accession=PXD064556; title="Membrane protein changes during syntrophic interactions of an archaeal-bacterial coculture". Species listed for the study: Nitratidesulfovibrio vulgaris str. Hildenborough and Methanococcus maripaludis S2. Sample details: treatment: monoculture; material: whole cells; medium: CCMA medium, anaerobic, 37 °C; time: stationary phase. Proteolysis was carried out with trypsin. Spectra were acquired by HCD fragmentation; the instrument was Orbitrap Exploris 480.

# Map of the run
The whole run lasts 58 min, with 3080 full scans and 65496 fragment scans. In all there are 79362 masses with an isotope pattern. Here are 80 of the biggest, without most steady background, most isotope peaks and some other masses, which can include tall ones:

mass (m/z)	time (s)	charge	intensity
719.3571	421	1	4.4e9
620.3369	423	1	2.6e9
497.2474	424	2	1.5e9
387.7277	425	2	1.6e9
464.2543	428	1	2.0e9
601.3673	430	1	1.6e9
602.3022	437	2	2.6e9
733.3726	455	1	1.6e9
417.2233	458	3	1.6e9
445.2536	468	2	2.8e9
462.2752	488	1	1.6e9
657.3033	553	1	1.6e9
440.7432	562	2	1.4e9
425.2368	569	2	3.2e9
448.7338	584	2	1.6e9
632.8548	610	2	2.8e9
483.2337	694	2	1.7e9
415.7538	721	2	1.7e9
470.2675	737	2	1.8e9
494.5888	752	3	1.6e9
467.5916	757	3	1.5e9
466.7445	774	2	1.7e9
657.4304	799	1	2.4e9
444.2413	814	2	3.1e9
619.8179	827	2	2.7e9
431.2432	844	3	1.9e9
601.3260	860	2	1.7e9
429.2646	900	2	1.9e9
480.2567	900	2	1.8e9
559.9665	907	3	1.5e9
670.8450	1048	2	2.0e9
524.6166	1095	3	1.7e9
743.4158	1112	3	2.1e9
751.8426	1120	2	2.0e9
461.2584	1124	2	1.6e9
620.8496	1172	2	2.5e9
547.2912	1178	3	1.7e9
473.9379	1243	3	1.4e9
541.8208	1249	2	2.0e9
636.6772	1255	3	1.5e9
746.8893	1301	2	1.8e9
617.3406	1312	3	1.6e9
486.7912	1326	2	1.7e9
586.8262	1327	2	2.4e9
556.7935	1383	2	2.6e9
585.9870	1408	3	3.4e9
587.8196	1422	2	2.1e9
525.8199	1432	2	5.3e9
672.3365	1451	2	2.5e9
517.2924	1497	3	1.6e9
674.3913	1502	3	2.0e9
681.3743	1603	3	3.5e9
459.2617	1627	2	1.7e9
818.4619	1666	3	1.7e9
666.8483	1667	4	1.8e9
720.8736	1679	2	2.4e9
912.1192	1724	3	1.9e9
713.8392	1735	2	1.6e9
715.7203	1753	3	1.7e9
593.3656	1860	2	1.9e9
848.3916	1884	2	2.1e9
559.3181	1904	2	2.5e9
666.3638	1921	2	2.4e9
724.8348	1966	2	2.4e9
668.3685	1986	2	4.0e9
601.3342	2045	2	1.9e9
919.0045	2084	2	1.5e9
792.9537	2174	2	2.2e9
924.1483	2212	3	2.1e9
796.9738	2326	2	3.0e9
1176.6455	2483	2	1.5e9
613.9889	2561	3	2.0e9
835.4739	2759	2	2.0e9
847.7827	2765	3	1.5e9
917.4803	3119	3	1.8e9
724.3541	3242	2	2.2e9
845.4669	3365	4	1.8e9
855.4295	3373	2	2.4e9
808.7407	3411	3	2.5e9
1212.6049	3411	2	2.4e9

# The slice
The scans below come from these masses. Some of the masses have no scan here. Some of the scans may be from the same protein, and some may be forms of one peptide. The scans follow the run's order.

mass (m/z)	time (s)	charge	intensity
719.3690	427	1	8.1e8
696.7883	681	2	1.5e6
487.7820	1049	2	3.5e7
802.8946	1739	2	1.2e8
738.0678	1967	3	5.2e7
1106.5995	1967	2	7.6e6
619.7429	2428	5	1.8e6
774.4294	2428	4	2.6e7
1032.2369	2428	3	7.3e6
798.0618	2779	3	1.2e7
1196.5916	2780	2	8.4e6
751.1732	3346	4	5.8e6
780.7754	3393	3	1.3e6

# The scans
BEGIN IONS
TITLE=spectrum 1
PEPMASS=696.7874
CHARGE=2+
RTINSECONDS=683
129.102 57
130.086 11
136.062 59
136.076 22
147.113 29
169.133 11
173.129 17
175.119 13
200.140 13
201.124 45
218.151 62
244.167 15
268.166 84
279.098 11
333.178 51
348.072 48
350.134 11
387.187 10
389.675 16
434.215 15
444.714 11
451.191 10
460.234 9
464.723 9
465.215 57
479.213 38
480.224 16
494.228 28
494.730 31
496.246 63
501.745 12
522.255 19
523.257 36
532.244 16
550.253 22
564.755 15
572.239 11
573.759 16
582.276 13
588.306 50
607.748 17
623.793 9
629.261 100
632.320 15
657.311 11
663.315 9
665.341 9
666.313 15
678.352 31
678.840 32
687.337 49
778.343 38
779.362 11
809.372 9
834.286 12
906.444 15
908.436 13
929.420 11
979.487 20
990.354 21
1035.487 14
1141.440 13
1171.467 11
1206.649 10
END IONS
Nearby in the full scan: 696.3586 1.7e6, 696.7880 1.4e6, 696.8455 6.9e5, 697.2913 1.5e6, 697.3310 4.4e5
Assigned peaks: nothing assigned
Proposed peptide: no reliable match

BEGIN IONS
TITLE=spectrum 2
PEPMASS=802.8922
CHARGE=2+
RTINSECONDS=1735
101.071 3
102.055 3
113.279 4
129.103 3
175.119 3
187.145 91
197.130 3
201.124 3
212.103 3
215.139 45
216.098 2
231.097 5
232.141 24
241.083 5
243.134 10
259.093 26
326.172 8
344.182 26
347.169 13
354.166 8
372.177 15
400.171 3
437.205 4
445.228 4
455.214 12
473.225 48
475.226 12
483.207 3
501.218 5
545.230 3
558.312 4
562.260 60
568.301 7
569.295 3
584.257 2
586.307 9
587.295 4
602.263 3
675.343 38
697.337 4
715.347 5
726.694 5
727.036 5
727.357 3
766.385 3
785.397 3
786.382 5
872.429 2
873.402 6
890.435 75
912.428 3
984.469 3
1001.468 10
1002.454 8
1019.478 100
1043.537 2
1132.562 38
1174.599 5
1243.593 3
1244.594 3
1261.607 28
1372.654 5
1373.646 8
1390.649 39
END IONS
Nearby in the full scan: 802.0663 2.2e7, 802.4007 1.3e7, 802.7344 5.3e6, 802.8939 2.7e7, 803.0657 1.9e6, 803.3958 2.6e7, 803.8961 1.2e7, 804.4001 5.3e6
Assigned peaks: y1 +R at 175.119 | y2 +G at 232.141 | y3 +D at 347.169 | y4 +Q at 475.226 | y5 +S at 562.260 | y6 +I at 675.343 | y8 +SQ at 890.435 | y9 +E at 1019.478 | y10 +I at 1132.562 | y11 +E at 1261.607 | y12 +E at 1390.649 | b2 +TI at 215.139 | b3 +E at 344.182 | b4 +E at 473.225 | b5 +I at 586.307 | b6 +E at 715.347 | b9 +SQI at 1043.537 | b12 +SQD at 1373.646 | y5-NH3 at 545.230 | y7-H2O at 785.397 | y7-NH3 at 786.382 | y8-H2O at 872.429 | y8-NH3 at 873.402 | y8-NH3++ at 437.205 | y9-H2O at 1001.468 | y9-NH3 at 1002.454 | y11-H2O at 1243.593 | b2-H2O at 197.130 | b3-H2O at 326.172 | b4-H2O at 455.214 | b5-H2O at 568.301 | b6-H2O at 697.337 | b8-H2O at 912.428 | a2 at 187.145 | a4 at 445.228 | a5 at 558.312 | int(IS) at 201.124 | int(SQ) at 216.098 | int(EE-CO) at 231.097 | int(EE-H2O) at 241.083 | int(IE) at 243.134 | int(EE) at 259.093 | int(IEE-H2O) at 354.166 | int(IEE) at 372.177 | int(EEIE) at 501.218 | immonium Q at 101.071 | immonium E at 102.055 | y11-H2O iso1 at 1244.594
Proposed peptide: TIEEIESQISQDGR
Estimated confidence: firm
Protein: Conserved hypothetical archaeal protein (MMP1586, Q6LWW8)

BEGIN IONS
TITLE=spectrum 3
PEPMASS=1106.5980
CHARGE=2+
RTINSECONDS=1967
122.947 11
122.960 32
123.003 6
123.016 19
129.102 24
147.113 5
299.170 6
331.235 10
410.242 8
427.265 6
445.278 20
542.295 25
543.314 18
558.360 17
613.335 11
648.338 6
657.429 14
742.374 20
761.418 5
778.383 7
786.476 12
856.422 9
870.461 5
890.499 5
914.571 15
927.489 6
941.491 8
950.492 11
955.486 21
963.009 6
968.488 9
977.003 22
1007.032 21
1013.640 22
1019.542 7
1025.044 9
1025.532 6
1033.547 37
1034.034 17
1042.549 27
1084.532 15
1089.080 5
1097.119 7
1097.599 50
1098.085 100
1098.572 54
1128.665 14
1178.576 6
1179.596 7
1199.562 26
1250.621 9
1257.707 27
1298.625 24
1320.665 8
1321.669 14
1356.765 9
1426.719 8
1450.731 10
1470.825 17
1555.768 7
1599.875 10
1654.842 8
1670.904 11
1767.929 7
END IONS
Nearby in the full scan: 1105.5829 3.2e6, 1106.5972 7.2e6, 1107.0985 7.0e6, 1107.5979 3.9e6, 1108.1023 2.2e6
Assigned peaks: y1 +K at 147.113 | y3 +AI at 331.235 | y4 +N at 445.278 | y5 +L at 558.360 | y6 +V at 657.429 | y7 +E at 786.476 | y8 +K at 914.571 | y9 +V at 1013.640 | y10 +D at 1128.665 | y11 +E at 1257.707 | y12 +V at 1356.765 | y13 +N at 1470.825 | y14 +E at 1599.875 | y15 +A at 1670.904 | y17++ +ND at 950.492 | y18++ +L at 1007.032 | y19++ +A at 1042.549 | b4 at 427.265 | b5 +D at 542.295 | b6 +A at 613.335 | b7 +E at 742.374 | b8 +N at 856.422 | b9 +V at 955.486 | b10 +E at 1084.532 | b11 +D at 1199.562 | b12 +V at 1298.625 | b13 +K at 1426.719 | b14 +E at 1555.768 | b14++ at 778.383 | b15 +V at 1654.842 | b16 +L at 1767.929 | b17++ +N at 941.491 | b18++ +A at 977.003 | b19++ +I at 1033.547 | y1-H2O at 129.102 | y19-NH3++ at 1034.034 | b4-NH3 at 410.242 | b18-NH3++ at 968.488 | b19-NH3++ at 1025.044 | a9 at 927.489 | prec-H2O++ at 1097.599 | prec-NH3++ at 1098.085 | int(ALN) at 299.170
Proposed peptide: KALNDAENVEDVKEVLNAIK
Estimated confidence: firm
Protein: Conserved hypothetical archaeal protein (MMP1586, Q6LWW8)

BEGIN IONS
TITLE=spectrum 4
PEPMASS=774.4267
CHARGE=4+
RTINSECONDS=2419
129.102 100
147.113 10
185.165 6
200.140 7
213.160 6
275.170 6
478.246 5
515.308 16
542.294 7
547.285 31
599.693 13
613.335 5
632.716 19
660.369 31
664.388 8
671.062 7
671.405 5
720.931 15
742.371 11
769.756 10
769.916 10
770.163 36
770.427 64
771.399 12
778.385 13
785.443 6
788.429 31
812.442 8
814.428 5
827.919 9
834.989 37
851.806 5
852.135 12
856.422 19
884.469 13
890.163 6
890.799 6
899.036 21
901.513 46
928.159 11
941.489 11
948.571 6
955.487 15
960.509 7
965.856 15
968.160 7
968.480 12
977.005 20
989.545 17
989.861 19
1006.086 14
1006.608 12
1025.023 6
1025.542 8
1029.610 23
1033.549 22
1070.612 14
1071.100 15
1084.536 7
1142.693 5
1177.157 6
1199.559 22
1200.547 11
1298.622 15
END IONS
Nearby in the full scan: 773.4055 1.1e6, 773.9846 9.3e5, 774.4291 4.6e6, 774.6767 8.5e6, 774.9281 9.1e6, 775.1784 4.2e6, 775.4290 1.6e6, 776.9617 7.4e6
Relative to scan 3, the neutral mass is about 882.50 Da heavier. Shared peaks include that scan's b10, b11, b12, b14++, b17++, b18++, b19++ and y1.
Assigned peaks: y1 +K at 147.113 | y3 +GA at 275.170 | y6 +GSQ at 547.285 | y7 +I at 660.369 | y8 +Q at 788.429 | y9 +L at 901.513 | y10 +K at 1029.610 | y10++ at 515.308 | y11 +I at 1142.693 | y13++ +NA at 664.388 | y14++ +L at 720.931 | y16++ +EV at 834.989 | y17++ +K at 899.036 | y17+++ at 599.693 | y18++ +V at 948.571 | y18+++ at 632.716 | y19++ +D at 1006.086 | y19+++ at 671.062 | y20++ +E at 1070.612 | y22++ +NV at 1177.157 | y24+++ +AE at 851.806 | y26+++ +ND at 928.159 | y27+++ +L at 965.856 | y28+++ +A at 989.545 | b2 +KA at 200.140 | b5 +LND at 542.294 | b6 +A at 613.335 | b7 +E at 742.371 | b8 +N at 856.422 | b9 +V at 955.487 | b9++ at 478.246 | b10 +E at 1084.536 | b11 +D at 1199.559 | b12 +V at 1298.622 | b14++ +KE at 778.385 | b15++ +V at 827.919 | b16++ +L at 884.469 | b17++ +N at 941.489 | b18++ +A at 977.005 | b19++ +I at 1033.549 | b21+++ +KL at 769.756 | b22+++ +Q at 812.442 | y1-H2O at 129.102 | y8-H2O at 770.427 | y8-NH3 at 771.399 | b18-NH3++ at 968.480 | b19-NH3++ at 1025.023 | prec-H2O++++ at 769.916 | prec-NH3++++ at 770.163 | int(VL-CO) at 185.165 | int(VL) at 213.160 | y24+++ iso1 at 852.135
Proposed peptide: KALNDAENVEDVKEVLNAIKLQIGSQGAK
Estimated confidence: firm
Protein: Conserved hypothetical archaeal protein (MMP1586, Q6LWW8)

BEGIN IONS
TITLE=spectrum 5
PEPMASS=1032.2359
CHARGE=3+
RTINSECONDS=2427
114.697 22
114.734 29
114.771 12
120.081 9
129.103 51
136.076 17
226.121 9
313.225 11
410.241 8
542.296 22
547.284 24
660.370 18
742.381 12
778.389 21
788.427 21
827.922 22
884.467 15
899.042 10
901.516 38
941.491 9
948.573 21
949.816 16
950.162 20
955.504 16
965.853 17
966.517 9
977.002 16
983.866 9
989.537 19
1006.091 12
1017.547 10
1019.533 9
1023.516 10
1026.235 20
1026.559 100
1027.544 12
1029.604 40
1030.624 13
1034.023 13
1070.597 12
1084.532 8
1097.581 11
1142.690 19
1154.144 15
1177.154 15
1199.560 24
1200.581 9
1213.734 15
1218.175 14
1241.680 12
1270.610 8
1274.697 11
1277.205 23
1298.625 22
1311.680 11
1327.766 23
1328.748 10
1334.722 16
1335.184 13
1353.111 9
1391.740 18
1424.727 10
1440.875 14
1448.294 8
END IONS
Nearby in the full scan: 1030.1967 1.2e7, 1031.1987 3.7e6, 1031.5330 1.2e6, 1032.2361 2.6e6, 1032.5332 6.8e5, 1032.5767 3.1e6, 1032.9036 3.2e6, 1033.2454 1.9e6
Same neutral mass as scan 4, in a different charge state and at about the same time. Recurring here: that scan's y11, y17++, y18++, y19++, y20++, y22++, y27+++ and y28+++.
Assigned peaks: y6 at 547.284 | y7 +I at 660.370 | y8 +Q at 788.427 | y9 +L at 901.516 | y10 +K at 1029.604 | y11 +I at 1142.690 | y12 +A at 1213.734 | y13 +N at 1327.766 | y14 +L at 1440.875 | y17++ +KEV at 899.042 | y18++ +V at 948.573 | y19++ +D at 1006.091 | y20++ +E at 1070.597 | y22++ +NV at 1177.154 | y23++ +E at 1241.680 | y24++ +A at 1277.205 | y25++ +D at 1334.722 | y26++ +N at 1391.740 | y27++ +L at 1448.294 | y27+++ at 965.853 | y28+++ +A at 989.537 | b3 +KAL at 313.225 | b5 +ND at 542.296 | b7 +AE at 742.381 | b9 +NV at 955.504 | b10 +E at 1084.532 | b11 +D at 1199.560 | b12 +V at 1298.625 | b14++ +KE at 778.389 | b15++ +V at 827.922 | b16++ +L at 884.467 | b17++ +N at 941.491 | b18++ +A at 977.002 | b20++ +IK at 1097.581 | b21++ +L at 1154.144 | b22++ +Q at 1218.175 | b23++ +I at 1274.697 | y1-H2O at 129.103 | b4-NH3 at 410.241 | prec-H2O+++ at 1026.235 | prec-NH3+++ at 1026.559
Proposed peptide: KALNDAENVEDVKEVLNAIKLQIGSQGAK
Estimated confidence: firm
Protein: Conserved hypothetical archaeal protein (MMP1586, Q6LWW8)

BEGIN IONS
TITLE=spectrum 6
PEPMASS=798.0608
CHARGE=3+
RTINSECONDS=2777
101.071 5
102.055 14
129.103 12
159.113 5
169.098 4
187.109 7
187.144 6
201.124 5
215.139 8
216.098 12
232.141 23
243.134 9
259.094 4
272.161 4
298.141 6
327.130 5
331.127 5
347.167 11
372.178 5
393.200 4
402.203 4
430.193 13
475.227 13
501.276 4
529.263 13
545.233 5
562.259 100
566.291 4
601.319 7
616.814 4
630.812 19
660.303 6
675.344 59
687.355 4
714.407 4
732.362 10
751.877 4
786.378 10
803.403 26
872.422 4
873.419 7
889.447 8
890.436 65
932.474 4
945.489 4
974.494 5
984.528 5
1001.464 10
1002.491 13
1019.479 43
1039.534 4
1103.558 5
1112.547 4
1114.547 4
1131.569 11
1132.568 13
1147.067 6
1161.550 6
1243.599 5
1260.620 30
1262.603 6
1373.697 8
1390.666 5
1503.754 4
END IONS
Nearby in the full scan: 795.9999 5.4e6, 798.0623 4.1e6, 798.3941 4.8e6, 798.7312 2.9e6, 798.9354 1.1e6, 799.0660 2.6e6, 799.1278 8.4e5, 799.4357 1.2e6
Relative to scan 2, this peptide measures about 787.39 Da heavier. Shared peaks include that scan's y2, y3, y4, y5, y6, y8, y9 and y10. Shifted by that mass: scan 2's b3 to 1131.569 (b10 here), b4 to 1260.620 (b11 here), b5 to 1373.697 (b12 here).
Assigned peaks: y2 +GR at 232.141 | y3 +D at 347.167 | y4 +Q at 475.227 | y5 +S at 562.259 | y6 +I at 675.344 | y7 +Q at 803.403 | y7++ at 402.203 | y8 +S at 890.436 | y9 +E at 1019.479 | y10 +I at 1132.568 | y20++ at 1147.067 | b2 +VS at 187.109 | b4 +EN at 430.193 | b5 +V at 529.263 | b6 +M at 660.303 | b8 +KT at 889.447 | b10 +IE at 1131.569 | b10++ at 566.291 | b11 +E at 1260.620 | b11++ at 630.812 | b12 +I at 1373.697 | b12++ at 687.355 | b13++ +E at 751.877 | y5-NH3 at 545.233 | y7-NH3 at 786.378 | y7-H2O++ at 393.200 | y9-H2O at 1001.464 | b2-H2O at 169.098 | b3-H2O at 298.141 | b8-NH3 at 872.422 | b9-H2O at 984.528 | b10-NH3 at 1114.547 | b11-NH3 at 1243.599 | a2 at 159.113 | int(TI-CO) at 187.144 | int(IS) at 201.124 | int(TI) at 215.139 | int(SQ) at 216.098 | int(IE) at 243.134 | int(EE) at 259.094 | int(SEN) at 331.127 | int(IEE) at 372.178 | immonium Q at 101.071 | immonium E at 102.055
Proposed peptide: VSENVMKTIEEIESQISQDGR
Estimated confidence: firm
Protein: Conserved hypothetical archaeal protein (MMP1586, Q6LWW8)

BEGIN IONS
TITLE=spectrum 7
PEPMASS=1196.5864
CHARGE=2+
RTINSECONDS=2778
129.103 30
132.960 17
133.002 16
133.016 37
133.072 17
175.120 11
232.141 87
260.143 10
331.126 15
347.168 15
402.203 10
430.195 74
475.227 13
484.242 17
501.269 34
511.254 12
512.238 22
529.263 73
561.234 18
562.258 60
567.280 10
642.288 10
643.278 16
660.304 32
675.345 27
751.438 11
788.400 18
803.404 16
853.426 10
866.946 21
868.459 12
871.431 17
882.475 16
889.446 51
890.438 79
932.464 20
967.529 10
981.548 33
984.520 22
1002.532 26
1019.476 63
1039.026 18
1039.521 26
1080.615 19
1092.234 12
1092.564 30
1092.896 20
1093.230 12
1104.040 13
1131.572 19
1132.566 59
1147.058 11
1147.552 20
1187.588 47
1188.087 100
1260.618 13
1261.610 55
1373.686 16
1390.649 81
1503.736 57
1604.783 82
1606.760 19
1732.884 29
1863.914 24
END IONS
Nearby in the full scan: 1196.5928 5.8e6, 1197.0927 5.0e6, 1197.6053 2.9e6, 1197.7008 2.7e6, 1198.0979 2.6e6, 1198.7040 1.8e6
The same neutral mass as scan 6, at another charge and at about the same time. Recurring here: that scan's y4, y5, y6, y7, y8, y9, y10 and y20++.
Assigned peaks: y1 +R at 175.120 | y2 +G at 232.141 | y3 +D at 347.168 | y4 +Q at 475.227 | y5 +S at 562.258 | y6 +I at 675.345 | y7 +Q at 803.404 | y8 +S at 890.438 | y9 +E at 1019.476 | y10 +I at 1132.566 | y11 +E at 1261.610 | y12 +E at 1390.649 | y13 +I at 1503.736 | y14 +T at 1604.783 | y15 +K at 1732.884 | y15++ at 866.946 | y16 +M at 1863.914 | y16++ at 932.464 | y18++ +NV at 1039.026 | y20++ +SE at 1147.058 | b4 at 430.195 | b5 +V at 529.263 | b6 +M at 660.304 | b7 +K at 788.400 | b8 +T at 889.446 | b9 +I at 1002.532 | b10 +E at 1131.572 | b11 +E at 1260.618 | b5-H2O at 511.254 | b5-NH3 at 512.238 | b6-H2O at 642.288 | b6-NH3 at 643.278 | b8-H2O at 871.431 | b9-H2O at 984.520 | a4 at 402.203 | a5 at 501.269 | prec-H2O++ at 1187.588 | prec-NH3++ at 1188.087 | int(MK) at 260.143 | int(SEN) at 331.126 | y18++ iso1 at 1039.521 | y20++ iso1 at 1147.552
Proposed peptide: VSENVMKTIEEIESQISQDGR
Estimated confidence: firm
Protein: Conserved hypothetical archaeal protein (MMP1586, Q6LWW8)

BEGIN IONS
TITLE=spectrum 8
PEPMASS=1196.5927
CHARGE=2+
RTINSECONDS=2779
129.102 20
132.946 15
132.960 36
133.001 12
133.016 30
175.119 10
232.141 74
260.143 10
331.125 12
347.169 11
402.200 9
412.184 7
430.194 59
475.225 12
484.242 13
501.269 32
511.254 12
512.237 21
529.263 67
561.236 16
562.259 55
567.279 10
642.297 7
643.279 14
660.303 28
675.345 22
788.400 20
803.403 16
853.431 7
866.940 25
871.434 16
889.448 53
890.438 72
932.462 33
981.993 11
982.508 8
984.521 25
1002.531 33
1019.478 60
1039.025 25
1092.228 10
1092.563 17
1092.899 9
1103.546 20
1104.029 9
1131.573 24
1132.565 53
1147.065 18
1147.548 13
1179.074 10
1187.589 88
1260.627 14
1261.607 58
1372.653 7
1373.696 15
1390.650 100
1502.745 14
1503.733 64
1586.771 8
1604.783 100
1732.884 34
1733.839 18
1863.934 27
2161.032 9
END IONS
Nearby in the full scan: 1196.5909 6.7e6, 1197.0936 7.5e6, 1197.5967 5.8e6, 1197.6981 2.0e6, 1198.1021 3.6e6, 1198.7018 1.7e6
Same neutral mass as scan 6, in a different charge state and at about the same time. Recurring here: that scan's y4, y5, y6, y7, y8, y9, y10 and y20++.
Assigned peaks: y1 +R at 175.119 | y2 +G at 232.141 | y3 +D at 347.169 | y4 +Q at 475.225 | y5 +S at 562.259 | y6 +I at 675.345 | y7 +Q at 803.403 | y8 +S at 890.438 | y9 +E at 1019.478 | y10 +I at 1132.565 | y11 +E at 1261.607 | y12 +E at 1390.650 | y13 +I at 1503.733 | y14 +T at 1604.783 | y15 +K at 1732.884 | y15++ at 866.940 | y16 +M at 1863.934 | y16++ at 932.462 | y17++ +V at 981.993 | y18++ +N at 1039.025 | y19++ +E at 1103.546 | y20++ +S at 1147.065 | b4 at 430.194 | b5 +V at 529.263 | b6 +M at 660.303 | b7 +K at 788.400 | b8 +T at 889.448 | b9 +I at 1002.531 | b10 +E at 1131.573 | b11 +E at 1260.627 | b12 +I at 1373.696 | b13 +E at 1502.745 | b19 at 2161.032 | y12-H2O at 1372.653 | y14-H2O at 1586.771 | b4-H2O at 412.184 | b5-H2O at 511.254 | b5-NH3 at 512.237 | b6-H2O at 642.297 | b6-NH3 at 643.279 | b8-H2O at 871.434 | b9-H2O at 984.521 | a4 at 402.200 | a5 at 501.269 | prec-H2O++ at 1187.589 | int(MK) at 260.143 | int(SEN) at 331.125
Proposed peptide: VSENVMKTIEEIESQISQDGR
Estimated confidence: firm
Protein: Conserved hypothetical archaeal protein (MMP1586, Q6LWW8)

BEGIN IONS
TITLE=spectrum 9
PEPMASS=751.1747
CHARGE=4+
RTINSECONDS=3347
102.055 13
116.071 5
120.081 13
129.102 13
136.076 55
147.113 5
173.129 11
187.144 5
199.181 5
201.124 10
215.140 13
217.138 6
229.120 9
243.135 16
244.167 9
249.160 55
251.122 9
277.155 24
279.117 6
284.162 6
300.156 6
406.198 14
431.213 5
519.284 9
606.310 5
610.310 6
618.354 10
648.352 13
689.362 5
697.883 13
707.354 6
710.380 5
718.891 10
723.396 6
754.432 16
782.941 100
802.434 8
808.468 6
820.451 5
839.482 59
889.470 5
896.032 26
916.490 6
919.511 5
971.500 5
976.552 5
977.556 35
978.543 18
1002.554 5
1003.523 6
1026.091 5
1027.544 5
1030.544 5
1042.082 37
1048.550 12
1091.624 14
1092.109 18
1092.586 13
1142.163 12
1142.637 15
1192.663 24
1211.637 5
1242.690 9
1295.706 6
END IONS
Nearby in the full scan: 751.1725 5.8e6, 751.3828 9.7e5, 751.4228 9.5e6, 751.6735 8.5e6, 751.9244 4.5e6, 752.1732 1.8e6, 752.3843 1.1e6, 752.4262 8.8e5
Assigned peaks: y1 +K at 147.113 | y6 at 808.468 | y10 at 1295.706 | y10++ at 648.352 | y11++ +V at 697.883 | y12++ +L at 754.432 | y13++ +G at 782.941 | y14++ +I at 839.482 | y15++ +L at 896.032 | y16++ +Y at 977.556 | y17++ +E at 1042.082 | y18++ +V at 1091.624 | y20++ +TT at 1192.663 | b2 +YI at 277.155 | b3 +E at 406.198 | b4 +L at 519.284 | b5 +V at 618.354 | b7 +TT at 820.451 | b8 +V at 919.511 | b9 +E at 1048.550 | b10 +Y at 1211.637 | y1-H2O at 129.102 | y11-NH3++ at 689.362 | b7-H2O at 802.434 | b9-H2O at 1030.544 | a2 at 249.160 | int(VT-CO) at 173.129 | int(VT) at 201.124 | int(IE-CO) at 215.140 | int(VE) at 229.120 | int(IE) at 243.135 | int(TTVE) at 431.213 | immonium E at 102.055 | immonium F at 120.081 | immonium Y at 136.076
Proposed peptide: YIELVTTVEYLIGLVTEEKKETFRK
Estimated confidence: firm
Protein: Conserved hypothetical archaeal protein (MMP1586, Q6LWW8)

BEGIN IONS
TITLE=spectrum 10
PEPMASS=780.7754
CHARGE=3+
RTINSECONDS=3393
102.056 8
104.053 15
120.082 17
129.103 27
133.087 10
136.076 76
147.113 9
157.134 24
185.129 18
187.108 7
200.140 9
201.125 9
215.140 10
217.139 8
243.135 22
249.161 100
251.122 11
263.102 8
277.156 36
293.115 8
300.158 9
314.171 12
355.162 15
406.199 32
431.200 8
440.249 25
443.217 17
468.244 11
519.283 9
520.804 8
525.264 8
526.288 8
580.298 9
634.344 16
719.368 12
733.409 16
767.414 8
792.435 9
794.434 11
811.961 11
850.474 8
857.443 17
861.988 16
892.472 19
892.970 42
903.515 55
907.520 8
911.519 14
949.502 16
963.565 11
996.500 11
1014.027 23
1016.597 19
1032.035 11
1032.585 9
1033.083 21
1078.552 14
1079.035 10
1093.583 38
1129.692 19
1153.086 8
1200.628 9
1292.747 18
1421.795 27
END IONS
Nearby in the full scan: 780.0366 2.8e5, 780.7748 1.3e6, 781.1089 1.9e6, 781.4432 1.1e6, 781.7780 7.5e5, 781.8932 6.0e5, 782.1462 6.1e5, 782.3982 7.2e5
Compared with scan 9, the neutral mass is about 661.37 Da lighter. Recurring here: scan 9's b2, b3, b4 and y1. Shifted by that mass, divided by the ion's charge: that scan's y10 to 634.344 (y5 here), y20++ to 861.988 (y15++ here).
Assigned peaks: y1 +K at 147.113 | y5 at 634.344 | y6 +V at 733.409 | y8 +GL at 903.515 | y9 +I at 1016.597 | y10 +L at 1129.692 | y11 +Y at 1292.747 | y12 +E at 1421.795 | y15++ +TTV at 861.988 | y16++ +V at 911.519 | y18++ +EL at 1032.585 | b2 +YI at 277.156 | b3 +E at 406.199 | b4 +L at 519.283 | y1-H2O at 129.103 | a2 at 249.161 | int(VT) at 201.125 | int(IE-CO) at 215.140 | int(IE) at 243.135 | int(EY) at 293.115 | immonium E at 102.056 | immonium Y at 136.076 | y18++ iso1 at 1033.083
Proposed peptide: YIELVTTVEYLIGLVTEEKK
Estimated confidence: firm
Protein: Conserved hypothetical archaeal protein (MMP1586, Q6LWW8)

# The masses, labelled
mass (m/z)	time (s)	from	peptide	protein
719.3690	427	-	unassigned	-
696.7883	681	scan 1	unassigned	-
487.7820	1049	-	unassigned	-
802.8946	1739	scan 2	TIEEIESQISQDGR	Conserved hypothetical archaeal protein (Q6LWW8)
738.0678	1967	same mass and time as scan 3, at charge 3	KALNDAENVEDVKEVLNAIK	Conserved hypothetical archaeal protein (Q6LWW8)
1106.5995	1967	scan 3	KALNDAENVEDVKEVLNAIK	Conserved hypothetical archaeal protein (Q6LWW8)
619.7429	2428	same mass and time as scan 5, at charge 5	KALNDAENVEDVKEVLNAIKLQIGSQGAK	Conserved hypothetical archaeal protein (Q6LWW8)
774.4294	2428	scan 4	KALNDAENVEDVKEVLNAIKLQIGSQGAK	Conserved hypothetical archaeal protein (Q6LWW8)
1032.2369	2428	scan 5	KALNDAENVEDVKEVLNAIKLQIGSQGAK	Conserved hypothetical archaeal protein (Q6LWW8)
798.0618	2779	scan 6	VSENVMKTIEEIESQISQDGR	Conserved hypothetical archaeal protein (Q6LWW8)
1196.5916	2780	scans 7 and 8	VSENVMKTIEEIESQISQDGR	Conserved hypothetical archaeal protein (Q6LWW8)
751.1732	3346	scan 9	YIELVTTVEYLIGLVTEEKKETFRK	Conserved hypothetical archaeal protein (Q6LWW8)
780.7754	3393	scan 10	YIELVTTVEYLIGLVTEEKK	Conserved hypothetical archaeal protein (Q6LWW8)

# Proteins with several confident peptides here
- Scans 2, 3, 4, 5, 6, 7, 8, 9 and 10: 6 peptides of Conserved hypothetical archaeal protein (MMP1586, Q6LWW8). These scans cover residues 2-75 of its 80 residues.